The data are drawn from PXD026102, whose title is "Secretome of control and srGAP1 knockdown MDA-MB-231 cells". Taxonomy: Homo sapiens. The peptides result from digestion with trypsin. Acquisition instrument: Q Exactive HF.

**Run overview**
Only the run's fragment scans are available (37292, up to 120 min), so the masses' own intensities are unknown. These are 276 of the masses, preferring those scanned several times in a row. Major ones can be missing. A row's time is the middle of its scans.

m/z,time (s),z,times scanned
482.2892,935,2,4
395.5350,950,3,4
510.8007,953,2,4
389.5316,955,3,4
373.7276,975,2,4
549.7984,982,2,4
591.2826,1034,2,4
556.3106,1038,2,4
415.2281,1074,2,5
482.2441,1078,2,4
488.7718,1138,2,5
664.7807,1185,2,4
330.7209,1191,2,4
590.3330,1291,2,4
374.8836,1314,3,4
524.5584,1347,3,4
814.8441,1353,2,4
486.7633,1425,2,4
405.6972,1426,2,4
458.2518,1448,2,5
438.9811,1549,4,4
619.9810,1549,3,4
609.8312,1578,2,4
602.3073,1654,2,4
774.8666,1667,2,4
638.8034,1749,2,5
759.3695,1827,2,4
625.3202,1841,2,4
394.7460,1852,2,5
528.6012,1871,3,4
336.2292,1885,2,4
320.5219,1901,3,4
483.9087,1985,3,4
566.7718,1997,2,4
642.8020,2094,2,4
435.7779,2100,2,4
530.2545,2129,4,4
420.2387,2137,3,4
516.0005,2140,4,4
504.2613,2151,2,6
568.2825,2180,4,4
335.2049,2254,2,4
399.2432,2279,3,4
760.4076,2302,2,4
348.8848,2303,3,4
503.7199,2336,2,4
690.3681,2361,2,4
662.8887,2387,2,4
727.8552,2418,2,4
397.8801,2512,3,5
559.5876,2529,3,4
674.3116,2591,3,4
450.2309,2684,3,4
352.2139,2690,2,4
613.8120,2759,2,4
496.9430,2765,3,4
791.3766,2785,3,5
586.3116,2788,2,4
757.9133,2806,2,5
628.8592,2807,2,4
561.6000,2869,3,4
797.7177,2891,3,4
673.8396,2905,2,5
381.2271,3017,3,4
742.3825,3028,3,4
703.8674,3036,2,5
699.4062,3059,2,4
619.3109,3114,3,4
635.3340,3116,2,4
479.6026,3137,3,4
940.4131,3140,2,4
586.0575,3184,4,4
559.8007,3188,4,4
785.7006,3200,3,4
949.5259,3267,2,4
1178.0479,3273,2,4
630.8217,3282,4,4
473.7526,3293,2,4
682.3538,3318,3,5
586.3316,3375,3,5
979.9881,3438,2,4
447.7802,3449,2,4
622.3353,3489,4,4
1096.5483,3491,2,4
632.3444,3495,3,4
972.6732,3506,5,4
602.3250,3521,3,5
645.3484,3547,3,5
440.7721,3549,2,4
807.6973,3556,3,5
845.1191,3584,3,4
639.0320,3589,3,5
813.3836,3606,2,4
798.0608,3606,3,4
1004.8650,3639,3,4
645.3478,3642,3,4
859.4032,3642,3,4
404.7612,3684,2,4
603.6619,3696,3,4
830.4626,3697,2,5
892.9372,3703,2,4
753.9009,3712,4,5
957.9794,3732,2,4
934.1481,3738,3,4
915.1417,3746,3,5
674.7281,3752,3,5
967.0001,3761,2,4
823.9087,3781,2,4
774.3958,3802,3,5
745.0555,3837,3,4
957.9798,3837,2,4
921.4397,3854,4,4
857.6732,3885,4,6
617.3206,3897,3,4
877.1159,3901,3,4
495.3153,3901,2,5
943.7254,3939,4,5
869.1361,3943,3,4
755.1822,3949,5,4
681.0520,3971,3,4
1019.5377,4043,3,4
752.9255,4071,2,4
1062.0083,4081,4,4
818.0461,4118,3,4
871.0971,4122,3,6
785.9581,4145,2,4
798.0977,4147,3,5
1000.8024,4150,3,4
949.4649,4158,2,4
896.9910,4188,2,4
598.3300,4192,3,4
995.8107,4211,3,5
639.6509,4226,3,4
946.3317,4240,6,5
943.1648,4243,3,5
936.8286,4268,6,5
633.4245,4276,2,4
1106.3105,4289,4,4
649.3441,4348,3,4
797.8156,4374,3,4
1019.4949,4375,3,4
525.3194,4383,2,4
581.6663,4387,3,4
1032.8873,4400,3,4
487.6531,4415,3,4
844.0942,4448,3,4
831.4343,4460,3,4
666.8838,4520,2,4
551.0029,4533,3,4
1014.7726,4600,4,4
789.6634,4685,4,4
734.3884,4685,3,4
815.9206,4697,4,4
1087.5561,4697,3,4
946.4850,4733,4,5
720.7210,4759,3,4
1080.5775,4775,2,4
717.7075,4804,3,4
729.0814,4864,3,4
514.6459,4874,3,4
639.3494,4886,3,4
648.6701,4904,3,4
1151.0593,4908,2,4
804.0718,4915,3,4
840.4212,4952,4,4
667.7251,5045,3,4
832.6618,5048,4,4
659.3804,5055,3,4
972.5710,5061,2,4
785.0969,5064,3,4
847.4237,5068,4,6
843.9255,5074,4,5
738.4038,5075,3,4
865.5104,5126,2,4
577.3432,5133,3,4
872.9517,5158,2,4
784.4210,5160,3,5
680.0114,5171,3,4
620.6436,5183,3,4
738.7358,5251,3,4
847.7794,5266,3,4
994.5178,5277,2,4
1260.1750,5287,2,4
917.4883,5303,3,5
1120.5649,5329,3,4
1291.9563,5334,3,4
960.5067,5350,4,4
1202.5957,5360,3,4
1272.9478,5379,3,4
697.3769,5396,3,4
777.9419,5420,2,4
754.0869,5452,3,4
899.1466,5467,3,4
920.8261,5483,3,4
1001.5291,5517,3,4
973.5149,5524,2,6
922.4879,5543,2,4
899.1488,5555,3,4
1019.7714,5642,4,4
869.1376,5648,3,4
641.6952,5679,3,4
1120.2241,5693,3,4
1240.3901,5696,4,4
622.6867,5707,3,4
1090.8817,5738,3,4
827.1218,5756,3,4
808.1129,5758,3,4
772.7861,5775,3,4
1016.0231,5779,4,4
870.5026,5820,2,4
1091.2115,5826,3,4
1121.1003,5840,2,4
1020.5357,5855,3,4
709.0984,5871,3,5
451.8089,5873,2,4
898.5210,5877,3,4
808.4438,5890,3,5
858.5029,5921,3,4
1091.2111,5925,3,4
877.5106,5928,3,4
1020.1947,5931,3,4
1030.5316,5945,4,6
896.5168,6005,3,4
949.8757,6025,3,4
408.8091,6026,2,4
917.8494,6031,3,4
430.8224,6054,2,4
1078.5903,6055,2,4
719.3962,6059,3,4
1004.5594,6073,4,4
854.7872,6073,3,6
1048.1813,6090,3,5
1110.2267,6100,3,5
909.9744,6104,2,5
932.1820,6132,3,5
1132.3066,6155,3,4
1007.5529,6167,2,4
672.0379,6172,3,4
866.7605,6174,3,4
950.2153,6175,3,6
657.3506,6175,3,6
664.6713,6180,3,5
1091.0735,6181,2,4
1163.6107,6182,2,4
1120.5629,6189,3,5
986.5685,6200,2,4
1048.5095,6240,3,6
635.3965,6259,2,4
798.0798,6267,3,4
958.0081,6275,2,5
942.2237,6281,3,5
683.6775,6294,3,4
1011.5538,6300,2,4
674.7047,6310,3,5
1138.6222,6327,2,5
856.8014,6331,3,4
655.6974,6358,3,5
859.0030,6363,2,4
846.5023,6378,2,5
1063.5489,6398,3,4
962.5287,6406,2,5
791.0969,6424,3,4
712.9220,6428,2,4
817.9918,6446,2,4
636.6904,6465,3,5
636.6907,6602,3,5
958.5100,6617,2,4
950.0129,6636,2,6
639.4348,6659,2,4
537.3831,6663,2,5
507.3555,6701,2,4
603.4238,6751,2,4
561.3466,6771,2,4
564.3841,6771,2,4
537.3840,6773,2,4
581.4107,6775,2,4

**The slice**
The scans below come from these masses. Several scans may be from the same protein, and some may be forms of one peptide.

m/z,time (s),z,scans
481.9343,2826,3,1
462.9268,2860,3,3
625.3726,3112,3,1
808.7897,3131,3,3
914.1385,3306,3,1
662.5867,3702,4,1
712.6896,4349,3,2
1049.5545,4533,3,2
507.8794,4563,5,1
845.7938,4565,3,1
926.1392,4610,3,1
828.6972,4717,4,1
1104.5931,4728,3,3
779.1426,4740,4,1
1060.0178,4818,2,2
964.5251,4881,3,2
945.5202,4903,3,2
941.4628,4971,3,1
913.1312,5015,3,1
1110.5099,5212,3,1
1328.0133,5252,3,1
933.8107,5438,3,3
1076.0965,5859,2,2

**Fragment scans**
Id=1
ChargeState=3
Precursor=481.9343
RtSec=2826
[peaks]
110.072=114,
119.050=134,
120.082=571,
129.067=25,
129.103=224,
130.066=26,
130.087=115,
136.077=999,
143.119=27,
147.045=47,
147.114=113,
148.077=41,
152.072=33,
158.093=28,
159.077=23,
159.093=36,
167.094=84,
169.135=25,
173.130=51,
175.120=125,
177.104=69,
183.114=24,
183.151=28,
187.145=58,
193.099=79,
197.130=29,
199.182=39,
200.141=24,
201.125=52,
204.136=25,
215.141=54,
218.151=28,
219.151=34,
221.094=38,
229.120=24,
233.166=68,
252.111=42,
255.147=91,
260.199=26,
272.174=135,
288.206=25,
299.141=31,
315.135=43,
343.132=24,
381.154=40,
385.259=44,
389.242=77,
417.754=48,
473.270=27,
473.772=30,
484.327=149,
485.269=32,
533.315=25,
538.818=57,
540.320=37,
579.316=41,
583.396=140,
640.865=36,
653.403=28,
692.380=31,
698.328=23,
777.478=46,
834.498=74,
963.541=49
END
Possible sequences: {"YGFIEGH[Carbamidomethyl]VVIPR": "probable, 90%"}
Identified fragments:
136.077 → imm(Y)
120.082 → imm(F)
484.327 → y4
583.396 → y5
272.174 → y2
175.120 → y1
110.072 → imm(H)
255.147 → y2-NH3
193.099 → a2
389.242 → y6²⁺
834.498 → y7
538.818 → y9²⁺
963.541 → y8
417.754 → y7²⁺
777.478 → y6
385.259 → y3
252.111 → internal-GH[Carbamidomethyl]
381.154 → internal-EGH[Carbamidomethyl]
221.094 → b2
640.865 → y11²⁺
473.772 → y8-H2O²⁺ M+1
158.093 → y1-NH3
473.270 → y8-H2O²⁺

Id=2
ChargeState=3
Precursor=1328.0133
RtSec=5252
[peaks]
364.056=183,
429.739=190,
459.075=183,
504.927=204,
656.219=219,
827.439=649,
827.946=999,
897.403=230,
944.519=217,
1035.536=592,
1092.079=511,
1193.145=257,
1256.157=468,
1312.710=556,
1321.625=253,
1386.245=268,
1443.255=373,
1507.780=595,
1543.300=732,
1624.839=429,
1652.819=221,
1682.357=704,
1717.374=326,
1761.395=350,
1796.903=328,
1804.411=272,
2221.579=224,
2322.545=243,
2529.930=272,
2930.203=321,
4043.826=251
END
Possible sequences: {"VFQSSANYAENFIQSIISTVEPAQRQEATLVVGGDGR": "probable, 90%"}
Identified fragments:
827.946 → y16²⁺ M+1
1543.300 → y29²⁺
827.439 → y16²⁺
1507.780 → y28²⁺
1035.536 → y20²⁺
1312.710 → y25²⁺
1092.079 → y21²⁺
1256.157 → y24²⁺
1624.839 → y30²⁺
1443.255 → y27²⁺
1761.395 → b32²⁺
1717.374 → y32²⁺
1804.411 → y34²⁺
1386.245 → y26²⁺
897.403 → b8
944.519 → y10

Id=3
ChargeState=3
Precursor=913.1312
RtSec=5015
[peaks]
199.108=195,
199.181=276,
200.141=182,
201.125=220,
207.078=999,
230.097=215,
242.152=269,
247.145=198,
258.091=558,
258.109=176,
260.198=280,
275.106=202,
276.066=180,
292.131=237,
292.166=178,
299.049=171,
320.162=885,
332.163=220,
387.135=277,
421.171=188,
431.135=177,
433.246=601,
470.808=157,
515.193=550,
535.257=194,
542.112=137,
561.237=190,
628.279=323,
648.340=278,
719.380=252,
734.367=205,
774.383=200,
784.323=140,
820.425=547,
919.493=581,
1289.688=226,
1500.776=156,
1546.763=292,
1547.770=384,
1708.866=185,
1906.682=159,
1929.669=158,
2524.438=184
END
Possible sequences: {"[Carbamyl]-YLLQYQEPIPC[Carbamidomethyl]EQLVTALC[Carbamidomethyl]DIK": "probable, 90%"}
Identified fragments:
207.078 → b1
320.162 → b2
433.246 → b3
919.493 → y8
258.091 → internal-PC[Carbamidomethyl]
515.193 → internal-PC[Carbamidomethyl]EQ
820.425 → y7
1547.770 → y13 M+1
628.279 → internal-PC[Carbamidomethyl]EQL
1546.763 → y13
260.198 → y2
648.340 → y5
387.135 → internal-PC[Carbamidomethyl]E
242.152 → internal-LQ
719.380 → y6
292.131 → internal-QY
1289.688 → y11
201.125 → internal-VT
230.097 → internal-PC[Carbamidomethyl]-CO
535.257 → y4
421.171 → internal-YQE
276.066 → internal-C[Carbamidomethyl]D
292.166 → a2
258.109 → internal-QE

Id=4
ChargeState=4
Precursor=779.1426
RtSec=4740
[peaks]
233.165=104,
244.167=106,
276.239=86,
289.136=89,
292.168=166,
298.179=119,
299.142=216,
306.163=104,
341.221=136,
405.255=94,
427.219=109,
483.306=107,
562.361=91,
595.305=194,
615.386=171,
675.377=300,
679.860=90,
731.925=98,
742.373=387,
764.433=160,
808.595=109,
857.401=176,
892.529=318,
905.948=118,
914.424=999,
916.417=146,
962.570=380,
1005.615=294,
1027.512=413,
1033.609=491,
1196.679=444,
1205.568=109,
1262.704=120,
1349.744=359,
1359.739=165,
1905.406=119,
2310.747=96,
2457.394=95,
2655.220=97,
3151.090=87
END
Possible sequences: {"YKIVSGDSENLFKAEEYILGDFC[Carbamidomethyl]FLR": "probable, 90%"}
Identified fragments:
914.424 → y7
1027.512 → y8
742.373 → y5
595.305 → y4
857.401 → y6
292.168 → b2
905.948 → b16²⁺
405.255 → b3

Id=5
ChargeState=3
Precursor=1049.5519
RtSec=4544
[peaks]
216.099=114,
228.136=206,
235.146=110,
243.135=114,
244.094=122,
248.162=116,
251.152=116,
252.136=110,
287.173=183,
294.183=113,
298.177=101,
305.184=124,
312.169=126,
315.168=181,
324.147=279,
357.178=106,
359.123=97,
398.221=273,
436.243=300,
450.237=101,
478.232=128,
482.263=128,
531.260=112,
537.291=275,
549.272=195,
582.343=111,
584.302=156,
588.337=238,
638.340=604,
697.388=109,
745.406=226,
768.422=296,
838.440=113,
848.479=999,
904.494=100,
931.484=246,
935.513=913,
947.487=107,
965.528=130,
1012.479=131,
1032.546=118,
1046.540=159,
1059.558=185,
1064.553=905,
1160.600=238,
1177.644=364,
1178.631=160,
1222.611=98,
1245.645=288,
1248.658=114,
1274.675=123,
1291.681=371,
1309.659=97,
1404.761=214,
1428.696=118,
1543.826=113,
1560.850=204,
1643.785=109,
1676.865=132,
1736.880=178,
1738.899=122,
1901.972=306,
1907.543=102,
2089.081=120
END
Possible sequences: {"GSAVYAIFLHWPEN[Deamidated]GVLNLESPITTSTTK": "probable, 95%"}
Identified fragments:
848.479 → y8
935.513 → y9
1064.553 → y10
638.340 → y6
1291.681 → y12
1177.644 → y11
1901.972 → y18
436.243 → y4
1245.645 → b11
324.147 → internal-HW
537.291 → y5
398.221 → internal-FLH
1160.600 → y11-NH3
1404.761 → y13
228.136 → internal-LN
1560.850 → y15
549.272 → b6
1059.558 → b10
287.173 → a4
315.168 → b4
1046.540 → y10-H2O
584.302 → internal-FLHW
478.232 → b5
251.152 → internal-LH
248.162 → y2
216.099 → b3
243.135 → internal-LE
838.440 → y16²⁺
1543.826 → y15-NH3
531.260 → b6-H2O
1643.785 → b15
357.178 → internal-NLE
298.177 → internal-SPI
450.237 → a5
904.494 → b9-H2O

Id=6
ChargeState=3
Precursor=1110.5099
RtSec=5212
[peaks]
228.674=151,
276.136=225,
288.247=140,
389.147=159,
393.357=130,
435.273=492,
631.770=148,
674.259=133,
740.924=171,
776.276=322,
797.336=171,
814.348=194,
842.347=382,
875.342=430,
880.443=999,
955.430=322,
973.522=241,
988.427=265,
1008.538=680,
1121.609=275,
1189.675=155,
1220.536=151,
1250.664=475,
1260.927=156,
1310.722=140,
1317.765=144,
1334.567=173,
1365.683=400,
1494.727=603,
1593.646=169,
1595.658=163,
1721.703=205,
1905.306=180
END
Possible sequences: {"FQQDDAHIFC[Carbamidomethyl]AMEQIEDEIKGC[Carbamidomethyl]LDFLR isolated at M+1": "favoured, 75%", "FQQDDAHIFC[Carbamidomethyl]AMEQ[Deamidated]IEDEIKGC[Carbamidomethyl]LDFLR": "outside chance, 25%"}
The 1 Da shift has two readings: isotope or deamidation.
Identified fragments, taking the likeliest candidate:
880.443 → y7
1008.538 → y8
1494.727 → y12
435.273 → y3
1250.664 → y10
1365.683 → y11
842.347 → b7
955.430 → b8
1121.609 → y9
276.136 → b2
1721.703 → b14
814.348 → a7
797.336 → b13²⁺
1593.646 → b13
631.770 → b10²⁺

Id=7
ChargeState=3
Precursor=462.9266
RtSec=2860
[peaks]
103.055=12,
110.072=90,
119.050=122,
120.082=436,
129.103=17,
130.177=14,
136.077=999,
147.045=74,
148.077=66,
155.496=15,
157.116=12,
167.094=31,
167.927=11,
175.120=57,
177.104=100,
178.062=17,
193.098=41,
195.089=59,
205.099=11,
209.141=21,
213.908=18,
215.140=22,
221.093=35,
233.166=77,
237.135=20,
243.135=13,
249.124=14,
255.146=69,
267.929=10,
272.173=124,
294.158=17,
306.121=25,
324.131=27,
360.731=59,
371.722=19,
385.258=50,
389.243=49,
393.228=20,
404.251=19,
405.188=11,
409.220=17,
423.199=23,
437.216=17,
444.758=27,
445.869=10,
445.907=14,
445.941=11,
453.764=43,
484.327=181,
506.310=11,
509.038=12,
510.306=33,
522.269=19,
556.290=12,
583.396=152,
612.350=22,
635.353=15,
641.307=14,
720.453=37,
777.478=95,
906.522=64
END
Compared with scan 1, the neutral mass is about 57.02 Da lighter. Shared peaks include that scan's b2, y1, y2, y3, y4 and y5. Moved by the same mass, divided by the ion's charge: scan 1's y6 to 720.453, y6²⁺ to 360.731, y7 to 777.478, y7²⁺ to 389.243, y8 to 906.522.
Possible sequences: {"YGFIEGHVVIPR": "secure, 99%"}
Identified fragments:
136.077 → imm(Y)
120.082 → imm(F)
484.327 → y4
583.396 → y5
272.173 → y2
177.104 → internal-GF-CO
777.478 → y7
110.072 → imm(H)
255.146 → y2-NH3
906.522 → y8
360.731 → y6²⁺
195.089 → internal-GH
175.120 → y1
385.258 → y3
389.243 → y7²⁺
453.764 → y8²⁺
193.098 → a2
720.453 → y6
221.093 → b2
510.306 → y9²⁺
167.094 → internal-GH-CO
324.131 → internal-EGH
444.758 → y8-H2O²⁺
306.121 → internal-EGH-H2O
423.199 → internal-EGHV
215.140 → internal-IE-CO
612.350 → y11²⁺
209.141 → internal-HV-CO
393.228 → internal-GHVV
237.135 → internal-HV
437.216 → internal-IEGH
294.158 → internal-GHV
243.135 → internal-IE
205.099 → internal-GF

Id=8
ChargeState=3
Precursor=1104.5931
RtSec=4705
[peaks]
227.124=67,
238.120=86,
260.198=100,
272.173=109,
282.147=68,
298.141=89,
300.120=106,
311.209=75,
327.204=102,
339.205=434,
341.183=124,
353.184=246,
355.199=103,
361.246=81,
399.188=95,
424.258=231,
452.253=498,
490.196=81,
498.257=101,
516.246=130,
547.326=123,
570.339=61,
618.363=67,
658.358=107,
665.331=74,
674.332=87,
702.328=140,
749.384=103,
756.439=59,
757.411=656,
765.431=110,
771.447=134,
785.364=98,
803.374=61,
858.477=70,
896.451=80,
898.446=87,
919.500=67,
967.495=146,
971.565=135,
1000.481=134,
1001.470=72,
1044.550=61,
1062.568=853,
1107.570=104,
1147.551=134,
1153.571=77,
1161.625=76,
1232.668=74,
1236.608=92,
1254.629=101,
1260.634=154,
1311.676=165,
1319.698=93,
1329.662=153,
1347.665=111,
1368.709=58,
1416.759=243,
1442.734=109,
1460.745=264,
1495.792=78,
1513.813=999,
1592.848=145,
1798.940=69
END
Possible sequences: {"WSTDPDKGLFISLPQLPPSAVPAEFAWTIK": "secure, 99%"}
Identified fragments:
1513.813 → y14
1062.568 → y9
757.411 → y14²⁺
452.253 → internal-PPSAV
339.205 → internal-LPQ
1460.745 → b13
353.184 → internal-PPSA
1416.759 → y13
1260.634 → b11
1329.662 → b12-H2O
702.328 → internal-PAEFAW
1147.551 → b10
1000.481 → b9
516.246 → internal-PAEFA
341.183 → internal-PDK
547.326 → y4
1347.665 → b12
765.431 → y6
1442.734 → b13-H2O
658.358 → internal-PDKGLF
355.199 → internal-PSAV
260.198 → y2
1319.698 → y12
298.141 → internal-PAE
674.332 → b12²⁺
490.196 → b4
361.246 → y3
1495.792 → y14-H2O
1161.625 → y10
665.331 → b12-H2O²⁺
1232.668 → y11
1798.940 → b16
282.147 → internal-PPS
618.363 → y5
1044.550 → y9-H2O

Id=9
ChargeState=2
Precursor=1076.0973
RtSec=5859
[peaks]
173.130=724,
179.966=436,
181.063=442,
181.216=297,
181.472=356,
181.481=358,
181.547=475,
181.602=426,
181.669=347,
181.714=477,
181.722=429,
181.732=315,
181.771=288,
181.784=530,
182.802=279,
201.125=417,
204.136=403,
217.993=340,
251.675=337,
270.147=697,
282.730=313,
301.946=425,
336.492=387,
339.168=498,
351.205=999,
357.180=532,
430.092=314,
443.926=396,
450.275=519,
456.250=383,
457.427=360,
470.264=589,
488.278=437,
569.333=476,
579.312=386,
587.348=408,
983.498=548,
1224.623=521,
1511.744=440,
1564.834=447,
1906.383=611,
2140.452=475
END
Possible sequences: {"SLSSLVVQLLQFQEEVFGK": "secure, 99%"}
Identified fragments:
351.205 → y3
173.130 → a2
270.147 → b3-H2O
470.264 → b5-H2O
983.498 → y8
357.180 → b4-H2O
1224.623 → y10
450.275 → y4
569.333 → b6-H2O
1564.834 → y13
488.278 → b5
201.125 → b2
587.348 → b6
204.136 → y2
579.312 → y5

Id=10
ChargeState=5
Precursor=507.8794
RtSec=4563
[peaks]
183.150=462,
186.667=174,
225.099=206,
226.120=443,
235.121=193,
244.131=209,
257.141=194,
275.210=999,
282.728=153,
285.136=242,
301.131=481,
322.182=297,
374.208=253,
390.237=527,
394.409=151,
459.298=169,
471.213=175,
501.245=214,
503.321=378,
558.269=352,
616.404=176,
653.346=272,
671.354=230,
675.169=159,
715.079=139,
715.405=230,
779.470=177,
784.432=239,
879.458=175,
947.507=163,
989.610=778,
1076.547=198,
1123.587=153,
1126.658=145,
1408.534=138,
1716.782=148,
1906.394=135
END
Possible sequences: {"YGLYHSLLEWFHPLYLLDKK": "probable, 90%"}
Identified fragments:
275.210 → y2
989.610 → y8
390.237 → y3
503.321 → y4
374.208 → internal-PLY
715.405 → internal-PLYLLD
501.245 → internal-LYHS
1076.547 → b9
779.470 → y6
616.404 → y5
471.213 → internal-WFH
947.507 → b8
1126.658 → y9

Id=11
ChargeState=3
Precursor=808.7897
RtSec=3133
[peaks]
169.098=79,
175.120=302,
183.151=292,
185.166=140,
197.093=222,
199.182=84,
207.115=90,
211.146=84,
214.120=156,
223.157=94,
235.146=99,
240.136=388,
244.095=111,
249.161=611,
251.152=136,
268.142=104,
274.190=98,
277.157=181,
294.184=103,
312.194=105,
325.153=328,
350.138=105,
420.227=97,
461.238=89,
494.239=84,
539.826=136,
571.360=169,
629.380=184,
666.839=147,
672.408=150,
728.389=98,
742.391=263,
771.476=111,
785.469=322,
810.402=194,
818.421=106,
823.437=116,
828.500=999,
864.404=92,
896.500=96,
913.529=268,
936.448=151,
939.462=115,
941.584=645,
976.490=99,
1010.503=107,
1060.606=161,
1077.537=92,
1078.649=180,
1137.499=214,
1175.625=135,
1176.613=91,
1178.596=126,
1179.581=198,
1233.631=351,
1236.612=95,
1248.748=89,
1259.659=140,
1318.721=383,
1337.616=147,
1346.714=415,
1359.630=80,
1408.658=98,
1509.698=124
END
Possible sequences: {"[Gln->pyro-Glu]-QRPEPQVTGTVGLHLGVTPSVIR": "secure, 99%"}
Identified fragments:
828.500 → y8
941.584 → y9
1346.714 → b13
1318.721 → a13
1233.631 → b12
175.120 → y1
742.391 → b14²⁺
1078.649 → y10
571.360 → y5
672.408 → y6
539.826 → y10²⁺
771.476 → y7
818.421 → b7
268.142 → b2
976.490 → b9
1077.537 → b10
1176.613 → b11
1248.748 → y12
494.239 → b4

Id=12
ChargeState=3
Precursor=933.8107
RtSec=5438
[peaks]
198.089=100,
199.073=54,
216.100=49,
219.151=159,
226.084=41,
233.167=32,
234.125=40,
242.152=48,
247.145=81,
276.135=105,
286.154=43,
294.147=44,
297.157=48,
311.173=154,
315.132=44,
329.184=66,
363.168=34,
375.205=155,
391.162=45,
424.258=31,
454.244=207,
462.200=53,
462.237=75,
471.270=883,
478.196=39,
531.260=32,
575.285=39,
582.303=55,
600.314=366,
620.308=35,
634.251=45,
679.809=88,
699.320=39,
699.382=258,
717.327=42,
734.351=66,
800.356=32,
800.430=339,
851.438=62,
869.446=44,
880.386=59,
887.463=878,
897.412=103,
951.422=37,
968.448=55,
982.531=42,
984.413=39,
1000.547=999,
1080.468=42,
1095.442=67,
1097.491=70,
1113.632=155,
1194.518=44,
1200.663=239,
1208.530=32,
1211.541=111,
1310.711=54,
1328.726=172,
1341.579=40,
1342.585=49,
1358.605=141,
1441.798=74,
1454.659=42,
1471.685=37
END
Possible sequences: {"VFQSSANYAENFIQSIISTVEPAQR": "secure, 99%"}
Identified fragments:
1000.547 → y9
471.270 → y4
887.463 → y8
600.314 → y5
800.430 → y7
699.382 → y6
1200.663 → y11
454.244 → y4-NH3
1328.726 → y12
219.151 → a2
1113.632 → y10
375.205 → b3
311.173 → internal-IQS-H2O
1358.605 → b12
1211.541 → b11
276.135 → internal-FQ
897.412 → b8
198.089 → internal-QS-H2O
247.145 → b2
462.237 → b4
1441.798 → y13
1097.491 → b10
734.351 → b7
329.184 → internal-IQS
880.386 → b8-NH3
582.303 → y5-H2O
968.448 → b9
1310.711 → y12-H2O
462.200 → internal-AENF
1342.585 → b12-NH3 M+1
216.100 → internal-QS
242.152 → internal-IQ
297.157 → internal-PAQ
391.162 → internal-ENF
315.132 → internal-AEN
869.446 → y8-H2O
1194.518 → b11-NH3
286.154 → y2-NH3
982.531 → y9-H2O
1454.659 → b13-NH3
1080.468 → b10-NH3
717.327 → b7-NH3
1341.579 → b12-NH3
478.196 → internal-NYAE
951.422 → b9-NH3
1471.685 → b13
620.308 → b6
363.168 → internal-FQS
531.260 → b5-H2O

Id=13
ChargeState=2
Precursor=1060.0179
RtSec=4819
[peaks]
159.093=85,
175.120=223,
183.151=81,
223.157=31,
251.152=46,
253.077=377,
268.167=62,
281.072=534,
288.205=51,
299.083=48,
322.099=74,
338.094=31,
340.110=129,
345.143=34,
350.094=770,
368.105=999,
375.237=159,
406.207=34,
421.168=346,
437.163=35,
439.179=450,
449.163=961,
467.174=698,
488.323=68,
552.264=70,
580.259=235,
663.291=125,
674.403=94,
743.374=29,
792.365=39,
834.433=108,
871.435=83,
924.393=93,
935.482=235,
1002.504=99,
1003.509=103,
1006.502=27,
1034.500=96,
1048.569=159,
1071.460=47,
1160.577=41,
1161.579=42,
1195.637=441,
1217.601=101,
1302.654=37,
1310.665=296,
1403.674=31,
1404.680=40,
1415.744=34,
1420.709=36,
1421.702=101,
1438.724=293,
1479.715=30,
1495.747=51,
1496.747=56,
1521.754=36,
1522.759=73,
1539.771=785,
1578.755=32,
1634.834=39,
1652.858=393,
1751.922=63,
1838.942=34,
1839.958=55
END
Possible sequences: {"C[Pyro-carbamidomethyl]HSVITQDFLTC[Carbamidomethyl]WLSIR": "favoured, 75%", "anything else": "outside chance, 25%"}
Identified fragments:
368.105 → b3
449.163 → b4-H2O
1539.771 → y12
350.094 → b3-H2O
467.174 → b4
281.072 → b2
439.179 → a4
1195.637 → y9
1652.858 → y13
253.077 → a2
1310.665 → y10
1438.724 → y11
580.259 → b5
935.482 → y7
175.120 → y1
375.237 → y3
1048.569 → y8
340.110 → a3
663.291 → b6-H2O
834.433 → y6
1421.702 → y11-NH3
674.403 → y5
924.393 → b8
159.093 → imm(W)
1522.759 → y12-NH3
552.264 → a5
488.323 → y4
1751.922 → y14
288.205 → y2
1071.460 → b9
1634.834 → y13-H2O
1420.709 → y11-H2O
1521.754 → y12-H2O
345.143 → internal-TQD

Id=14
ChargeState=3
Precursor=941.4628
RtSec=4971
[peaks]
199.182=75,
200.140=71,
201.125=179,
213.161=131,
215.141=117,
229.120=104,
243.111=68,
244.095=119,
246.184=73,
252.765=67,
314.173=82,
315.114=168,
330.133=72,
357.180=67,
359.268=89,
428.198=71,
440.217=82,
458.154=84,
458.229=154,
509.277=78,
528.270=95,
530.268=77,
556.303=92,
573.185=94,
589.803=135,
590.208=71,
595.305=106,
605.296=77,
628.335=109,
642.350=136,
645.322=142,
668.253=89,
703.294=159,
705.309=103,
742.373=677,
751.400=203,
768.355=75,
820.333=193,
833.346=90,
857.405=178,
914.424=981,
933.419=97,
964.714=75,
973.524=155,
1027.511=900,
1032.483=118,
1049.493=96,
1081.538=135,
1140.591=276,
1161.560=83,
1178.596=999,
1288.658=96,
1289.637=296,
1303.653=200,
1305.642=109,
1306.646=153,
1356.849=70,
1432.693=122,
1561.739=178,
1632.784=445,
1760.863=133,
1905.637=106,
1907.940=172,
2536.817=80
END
Relative to scan 4, this peptide measures about 291.17 Da lighter. The peaks in common include scan 4's y4, y5, y6, y7 and y8.
Possible sequences: {"IVSGDSENLFKAEEYILGDFC[Carbamidomethyl]FLR": "probable, 90%"}
Identified fragments:
914.424 → y7
1027.511 → y8
742.373 → y5
1632.784 → y13
1140.591 → y9
1303.653 → y10
857.405 → y6
1561.739 → y12
1907.940 → y15
458.229 → internal-KAEE
1760.863 → y14
213.161 → b2
1432.693 → y11
244.095 → internal-EN
1032.483 → b19-NH3²⁺
595.305 → y4
330.133 → internal-AEE
200.140 → internal-KA
357.180 → internal-ENL

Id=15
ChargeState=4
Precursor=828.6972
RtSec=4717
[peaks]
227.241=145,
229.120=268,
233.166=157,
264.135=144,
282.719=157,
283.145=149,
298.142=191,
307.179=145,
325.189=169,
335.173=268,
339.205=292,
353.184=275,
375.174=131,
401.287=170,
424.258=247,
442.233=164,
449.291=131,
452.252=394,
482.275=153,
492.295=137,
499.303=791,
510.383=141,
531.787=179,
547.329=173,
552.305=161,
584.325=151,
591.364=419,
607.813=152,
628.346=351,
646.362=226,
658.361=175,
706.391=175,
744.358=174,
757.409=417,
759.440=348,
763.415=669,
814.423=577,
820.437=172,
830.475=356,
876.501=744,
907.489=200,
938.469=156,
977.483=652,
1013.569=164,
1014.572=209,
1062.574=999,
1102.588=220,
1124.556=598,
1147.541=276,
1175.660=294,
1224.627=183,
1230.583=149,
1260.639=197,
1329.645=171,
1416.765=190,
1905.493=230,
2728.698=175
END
The same neutral mass as scan 8, at another charge and at about the same time. Recurring here: that scan's b10, b11, y4, y9, y13 and y14²⁺.
Possible sequences: {"WSTDPDKGLFISLPQLPPSAVPAEFAWTIK": "uncertain, 60%", "anything else": "uncertain, 40%"}
Identified fragments:
1062.574 → y9
757.409 → y14²⁺
1147.541 → b10
1260.639 → b11
1416.765 → y13
531.787 → y9²⁺
547.329 → y4
1329.645 → b12-H2O
375.174 → b3

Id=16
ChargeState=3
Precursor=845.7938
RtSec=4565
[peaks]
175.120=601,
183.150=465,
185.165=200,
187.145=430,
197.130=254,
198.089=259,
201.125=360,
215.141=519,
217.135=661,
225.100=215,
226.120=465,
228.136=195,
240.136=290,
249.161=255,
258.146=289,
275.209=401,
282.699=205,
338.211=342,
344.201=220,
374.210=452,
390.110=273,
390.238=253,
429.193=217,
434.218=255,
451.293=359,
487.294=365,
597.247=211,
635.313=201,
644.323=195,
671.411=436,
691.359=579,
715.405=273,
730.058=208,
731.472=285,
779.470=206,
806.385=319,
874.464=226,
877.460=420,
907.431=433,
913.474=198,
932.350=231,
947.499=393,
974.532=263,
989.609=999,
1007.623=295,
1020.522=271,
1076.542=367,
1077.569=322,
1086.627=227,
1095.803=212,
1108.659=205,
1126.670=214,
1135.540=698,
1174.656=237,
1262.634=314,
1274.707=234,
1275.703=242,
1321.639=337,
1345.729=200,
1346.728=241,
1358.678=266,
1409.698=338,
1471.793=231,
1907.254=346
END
The same neutral mass as scan 10, in a different charge state and at about the same time. Shared peaks include that scan's b8, b9, y2, y3, y6, y8 and y9.
Possible sequences: {"YGLYHSLLEWFHPLYLLDKK": "probable, 90%"}
Identified fragments:
989.609 → y8
275.209 → y2
947.499 → b8
1076.542 → b9
1409.698 → b11
1262.634 → b10
390.238 → y3
1126.670 → y9
779.470 → y6
1108.659 → y9-H2O

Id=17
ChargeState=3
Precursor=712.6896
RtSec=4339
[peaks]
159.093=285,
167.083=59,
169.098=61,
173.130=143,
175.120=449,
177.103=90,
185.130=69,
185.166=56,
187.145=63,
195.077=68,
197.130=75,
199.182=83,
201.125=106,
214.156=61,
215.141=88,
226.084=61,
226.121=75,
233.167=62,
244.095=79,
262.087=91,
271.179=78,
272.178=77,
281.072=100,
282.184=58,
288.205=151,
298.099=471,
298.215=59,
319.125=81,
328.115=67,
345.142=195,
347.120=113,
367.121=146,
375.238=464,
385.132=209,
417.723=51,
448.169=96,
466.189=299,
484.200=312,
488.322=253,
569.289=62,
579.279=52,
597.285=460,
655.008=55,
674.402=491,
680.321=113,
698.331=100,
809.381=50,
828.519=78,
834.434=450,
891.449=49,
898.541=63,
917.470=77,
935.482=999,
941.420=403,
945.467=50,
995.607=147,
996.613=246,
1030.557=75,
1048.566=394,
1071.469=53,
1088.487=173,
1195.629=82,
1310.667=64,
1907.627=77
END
Possible sequences: {"C[Carbamidomethyl]HSVITQDFLTC[Carbamidomethyl]WLSIR": "secure, 99%"}
Identified fragments:
935.482 → y7
674.402 → y5
298.099 → b2
375.238 → y3
597.285 → b5
834.434 → y6
175.120 → y1
941.420 → b8
1048.566 → y8
484.200 → b4
466.189 → b4-H2O
159.093 → imm(W)
488.322 → y4
385.132 → b3
345.142 → internal-TQD
1088.487 → b9
288.205 → y2
367.121 → b3-H2O
173.130 → internal-LS-CO
347.120 → internal-C[Carbamidomethyl]W
680.321 → b6-H2O
201.125 → internal-LS
698.331 → b6
448.169 → internal-TC[Carbamidomethyl]W
262.087 → internal-TC[Carbamidomethyl]
215.141 → internal-IT
1195.629 → y9
319.125 → internal-C[Carbamidomethyl]W-CO
244.095 → internal-QD
271.179 → y2-NH3
917.470 → y7-H2O
1030.557 → y8-H2O
197.130 → internal-IT-H2O
1310.667 → y10
187.145 → internal-IT-CO
569.289 → a5
1071.469 → b9-NH3
579.279 → b5-H2O
417.723 → y6²⁺

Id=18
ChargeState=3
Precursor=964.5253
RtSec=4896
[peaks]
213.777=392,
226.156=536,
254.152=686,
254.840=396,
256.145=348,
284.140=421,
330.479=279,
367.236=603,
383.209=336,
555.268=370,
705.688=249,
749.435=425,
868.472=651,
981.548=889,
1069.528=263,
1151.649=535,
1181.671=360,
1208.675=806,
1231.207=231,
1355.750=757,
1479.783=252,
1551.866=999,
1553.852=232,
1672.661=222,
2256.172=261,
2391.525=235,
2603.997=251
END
Possible sequences: {"[Carbamidomethyl]-VPIPWVSGTSASTPVFGGILSLINEHR": "uncertain, 40%", "anything else": "uncertain, 60%"}
Identified fragments:
1551.866 → y14
981.548 → y8
1208.675 → y11
1355.750 → y12
254.152 → b2
868.472 → y7
367.236 → b3
226.156 → a2
1151.649 → y10
749.435 → b6
284.140 → internal-PW
555.268 → y4
256.145 → internal-PW-CO
383.209 → internal-PWV

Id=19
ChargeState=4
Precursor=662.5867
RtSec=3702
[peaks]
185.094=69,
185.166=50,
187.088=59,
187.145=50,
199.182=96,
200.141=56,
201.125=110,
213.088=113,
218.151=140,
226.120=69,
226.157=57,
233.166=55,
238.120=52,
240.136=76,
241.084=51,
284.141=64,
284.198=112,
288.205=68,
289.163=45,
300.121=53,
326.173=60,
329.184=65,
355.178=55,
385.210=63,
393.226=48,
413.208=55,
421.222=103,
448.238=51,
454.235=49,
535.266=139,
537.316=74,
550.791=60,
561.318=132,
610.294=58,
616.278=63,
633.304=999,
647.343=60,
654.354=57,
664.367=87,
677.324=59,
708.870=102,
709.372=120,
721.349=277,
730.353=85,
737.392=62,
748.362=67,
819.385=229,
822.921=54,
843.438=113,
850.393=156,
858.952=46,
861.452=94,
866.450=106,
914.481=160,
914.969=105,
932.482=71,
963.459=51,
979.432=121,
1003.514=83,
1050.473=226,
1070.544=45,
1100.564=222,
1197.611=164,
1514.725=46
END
Possible sequences: {"RYTPDWPSLDSRPLPAWFDEAK": "probable, 90%"}
Identified fragments:
633.304 → b5
819.385 → b6
218.151 → y2
709.372 → y12²⁺ M+1
201.125 → y2-NH3
866.450 → y15²⁺
914.969 → y16²⁺
421.222 → b3
708.870 → y12²⁺
329.184 → y3-H2O
616.278 → b5-NH3
200.141 → y2-H2O
355.178 → internal-PAW
413.208 → internal-PSLD
822.921 → y14²⁺
963.459 → y8
393.226 → a3
1514.725 → y13-NH3

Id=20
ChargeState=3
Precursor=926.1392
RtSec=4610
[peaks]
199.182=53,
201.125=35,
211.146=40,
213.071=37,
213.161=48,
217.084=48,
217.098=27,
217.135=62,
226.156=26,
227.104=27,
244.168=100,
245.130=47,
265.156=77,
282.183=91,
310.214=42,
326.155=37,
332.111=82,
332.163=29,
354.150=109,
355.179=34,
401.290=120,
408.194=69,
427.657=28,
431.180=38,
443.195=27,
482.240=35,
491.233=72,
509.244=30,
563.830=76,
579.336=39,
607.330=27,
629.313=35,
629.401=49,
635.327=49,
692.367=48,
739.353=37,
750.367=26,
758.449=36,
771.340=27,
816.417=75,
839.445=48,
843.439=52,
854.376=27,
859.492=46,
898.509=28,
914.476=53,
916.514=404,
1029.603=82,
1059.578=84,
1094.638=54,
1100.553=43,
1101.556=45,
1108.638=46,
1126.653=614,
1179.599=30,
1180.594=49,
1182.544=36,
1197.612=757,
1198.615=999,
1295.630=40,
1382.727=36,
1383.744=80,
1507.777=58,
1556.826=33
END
Possible sequences: {"FSEPFYTFTVSEDVPIGTEIDLIR isolated at M+1": "probable, 90%"}
Identified fragments:
1197.612 → y21-H2O²⁺
1126.653 → y10
916.514 → y8
401.290 → y3
1029.603 → y9
332.111 → internal-SED
563.830 → y10²⁺
408.194 → internal-PFY
217.135 → internal-PF-CO
629.401 → y5
217.084 → internal-SE
245.130 → internal-PF
859.492 → y7
1108.638 → y10-H2O
310.214 → internal-VPI
211.146 → internal-PI
431.180 → internal-VSED
758.449 → y6
201.125 → internal-TV
1556.826 → y14
509.244 → internal-PFYT
898.509 → y8-H2O
217.098 → b2-H2O
854.376 → b7-H2O
227.104 → internal-EP
443.195 → b4-H2O
771.340 → b6

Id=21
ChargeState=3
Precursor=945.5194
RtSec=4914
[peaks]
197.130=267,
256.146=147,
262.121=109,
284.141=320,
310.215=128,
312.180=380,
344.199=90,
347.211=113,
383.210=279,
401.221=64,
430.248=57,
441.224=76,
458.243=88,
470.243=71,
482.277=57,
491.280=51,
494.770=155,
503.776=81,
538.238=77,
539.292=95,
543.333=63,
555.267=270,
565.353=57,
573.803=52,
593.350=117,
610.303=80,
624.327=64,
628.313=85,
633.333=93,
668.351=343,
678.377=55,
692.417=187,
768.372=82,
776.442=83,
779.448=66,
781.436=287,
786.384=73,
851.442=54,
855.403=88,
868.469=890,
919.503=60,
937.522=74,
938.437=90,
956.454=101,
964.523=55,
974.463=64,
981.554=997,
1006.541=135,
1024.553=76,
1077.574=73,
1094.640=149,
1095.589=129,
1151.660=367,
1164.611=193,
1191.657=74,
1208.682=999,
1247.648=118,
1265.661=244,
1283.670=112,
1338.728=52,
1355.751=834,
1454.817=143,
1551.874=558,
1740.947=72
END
Possible sequences: {"VPIPWVSGTSASTPVFGGILSLINEHR": "probable, 90%", "PVIPWVSGTSASTPVFGGILSLINEHR": "outside chance, 10%"}
The order of two neighbouring residues is in doubt.
Identified fragments, taking the likeliest candidate:
1208.682 → y11
981.554 → y8
868.469 → y7
1355.751 → y12
1551.874 → y14
312.180 → y2
1151.660 → y10
668.351 → y5
284.141 → internal-PW
781.436 → y6
383.210 → internal-PWV
555.267 → y4
197.130 → b2
1265.661 → b13-H2O
1164.611 → b12-H2O
692.417 → b6
1094.640 → y9
256.146 → internal-PW-CO
1454.817 → y13
1006.541 → b10-H2O
1095.589 → b11
310.215 → b3
593.350 → b5
1283.670 → b13
262.121 → internal-FGG
344.199 → internal-PVF
458.243 → internal-PVFGG
628.313 → internal-PWVSGT
776.442 → y14²⁺
538.238 → y4-NH3
441.224 → y3
1024.553 → b10
1191.657 → y11-NH3
937.522 → b9
1077.574 → b11-H2O
470.243 → internal-PWVS
779.448 → b7
401.221 → internal-PVFG
919.503 → b9-H2O
565.353 → a5
482.277 → y8-H2O²⁺
678.377 → y12²⁺
964.523 → y8-NH3
851.442 → y7-NH3
1338.728 → y12-NH3
491.280 → y8²⁺

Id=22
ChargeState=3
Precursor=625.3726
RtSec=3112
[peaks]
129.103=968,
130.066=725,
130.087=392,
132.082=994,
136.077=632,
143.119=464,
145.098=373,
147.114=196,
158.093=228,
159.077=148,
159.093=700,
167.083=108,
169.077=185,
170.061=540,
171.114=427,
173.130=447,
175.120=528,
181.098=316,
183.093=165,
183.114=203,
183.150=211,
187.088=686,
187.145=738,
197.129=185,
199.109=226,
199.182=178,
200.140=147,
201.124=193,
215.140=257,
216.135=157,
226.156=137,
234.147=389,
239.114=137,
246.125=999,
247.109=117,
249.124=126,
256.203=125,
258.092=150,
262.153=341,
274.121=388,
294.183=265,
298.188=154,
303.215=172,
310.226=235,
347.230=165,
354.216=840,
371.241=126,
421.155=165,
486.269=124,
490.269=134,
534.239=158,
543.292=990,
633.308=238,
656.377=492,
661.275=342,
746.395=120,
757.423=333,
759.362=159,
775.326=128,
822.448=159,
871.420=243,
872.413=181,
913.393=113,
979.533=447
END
Possible sequences: {"LGTPTLLAKPC[Carbamidomethyl]YIVISK": "probable, 90%"}
Identified fragments:
129.103 → y1-H2O
136.077 → imm(Y)
143.119 → a2
979.533 → y8
171.114 → b2
130.087 → y1-NH3
234.147 → y2
215.140 → y4-NH3²⁺
147.114 → y1
347.230 → y3
216.135 → y2-H2O
490.269 → y8²⁺

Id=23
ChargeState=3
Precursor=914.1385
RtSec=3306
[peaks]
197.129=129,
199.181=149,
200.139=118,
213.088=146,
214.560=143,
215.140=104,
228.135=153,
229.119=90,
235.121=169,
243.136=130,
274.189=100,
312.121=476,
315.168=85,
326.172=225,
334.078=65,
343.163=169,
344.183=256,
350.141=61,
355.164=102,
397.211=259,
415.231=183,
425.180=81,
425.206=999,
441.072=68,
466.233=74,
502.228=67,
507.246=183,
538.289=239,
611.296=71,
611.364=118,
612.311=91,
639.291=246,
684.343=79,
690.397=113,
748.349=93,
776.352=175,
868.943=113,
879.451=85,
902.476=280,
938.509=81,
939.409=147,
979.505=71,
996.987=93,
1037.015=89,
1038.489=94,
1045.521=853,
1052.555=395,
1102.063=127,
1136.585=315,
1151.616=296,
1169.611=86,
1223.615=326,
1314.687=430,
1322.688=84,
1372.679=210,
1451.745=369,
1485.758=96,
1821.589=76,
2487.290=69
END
Possible sequences: {"[Gln->pyro-Glu]-QAELLLPGAEFHHYVGGPTETHVVR": "secure, 99%"}
Identified fragments:
425.206 → b4
1045.521 → y19²⁺
312.121 → b3
1314.687 → y12
1052.555 → y10
1451.745 → y13
1151.616 → y11
397.211 → a4
639.291 → internal-PGAEFH
538.289 → b5
243.136 → internal-EL
1102.063 → y20²⁺
611.364 → y5
215.140 → internal-EL-CO
355.164 → internal-PGAE
274.189 → y2
996.987 → y18²⁺
1037.015 → y19-NH3²⁺
938.509 → y8

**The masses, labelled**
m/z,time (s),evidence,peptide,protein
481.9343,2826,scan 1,YGFIEGH[Carbamidomethyl]VVIPR,CD44
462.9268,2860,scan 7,YGFIEGHVVIPR,CD44
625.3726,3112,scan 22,LGTPTLLAKPC[Carbamidomethyl]YIVISK,CDCP1
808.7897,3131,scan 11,[Gln->pyro-Glu]-QRPEPQVTGTVGLHLGVTPSVIR,TPP1
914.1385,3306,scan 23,[Gln->pyro-Glu]-QAELLLPGAEFHHYVGGPTETHVVR,TPP1
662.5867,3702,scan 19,RYTPDWPSLDSRPLPAWFDEAK,FUCA1
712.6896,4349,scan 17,C[Carbamidomethyl]HSVITQDFLTC[Carbamidomethyl]WLSIR,TPP1
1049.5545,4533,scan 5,GSAVYAIFLHWPEN[Deamidated]GVLNLESPITTSTTK,FUCA1
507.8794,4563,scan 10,YGLYHSLLEWFHPLYLLDKK,FUCA1
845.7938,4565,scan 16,YGLYHSLLEWFHPLYLLDKK,FUCA1
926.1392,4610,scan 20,FSEPFYTFTVSEDVPIGTEIDLIR isolated at M+1,FAT1
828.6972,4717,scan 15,WSTDPDKGLFISLPQLPPSAVPAEFAWTIK (uncertain),"FUCA1, if the peptide is right"
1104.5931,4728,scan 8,WSTDPDKGLFISLPQLPPSAVPAEFAWTIK,FUCA1
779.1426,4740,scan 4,YKIVSGDSENLFKAEEYILGDFC[Carbamidomethyl]FLR,FAT1
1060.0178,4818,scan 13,C[Pyro-carbamidomethyl]HSVITQDFLTC[Carbamidomethyl]WLSIR (uncertain),"TPP1, if the peptide is right"
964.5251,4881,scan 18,[Carbamidomethyl]-VPIPWVSGTSASTPVFGGILSLINEHR (only a guess),"TPP1, if the peptide is right"
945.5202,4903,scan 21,VPIPWVSGTSASTPVFGGILSLINEHR,TPP1
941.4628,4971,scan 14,IVSGDSENLFKAEEYILGDFC[Carbamidomethyl]FLR,FAT1
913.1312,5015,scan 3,[Carbamyl]-YLLQYQEPIPC[Carbamidomethyl]EQLVTALC[Carbamidomethyl]DIK,PSMA4
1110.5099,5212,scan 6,FQQDDAHIFC[Carbamidomethyl]AMEQIEDEIKGC[Carbamidomethyl]LDFLR isolated at M+1 (uncertain),TARS1
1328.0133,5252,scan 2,VFQSSANYAENFIQSIISTVEPAQRQEATLVVGGDGR,PGM1
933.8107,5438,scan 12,VFQSSANYAENFIQSIISTVEPAQR,PGM1
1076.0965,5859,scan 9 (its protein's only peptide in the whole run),SLSSLVVQLLQFQEEVFGK,SMARCC2 (rests on one peptide)

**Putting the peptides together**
- Scans 2 and 12: 2 peptides of Phosphoglucomutase-1 (PGM1, P36871). These scans cover residues 28-64 of its 562 residues.
- Scans 4, 14 and 20: 3 peptides of Protocadherin Fat 1 (FAT1, Q14517). These scans cover residues 72-97 and 2703-2726 of its 4588 residues.
- Scans 5, 8, 10, 16 and 19: 4 peptides of Tissue alpha-L-fucosidase (FUCA1, P04066). These scans cover residues 36-57, 179-198, 392-420 and 432-461 of its 466 residues. Scan 15 may belong here too.
- Scans 11, 17, 21 and 23: 4 peptides of Tripeptidyl-peptidase 1 (TPP1, O14773). These scans cover residues 111-152, 184-206 and 466-492 of its 563 residues. Scans 13 and 18 may belong here too.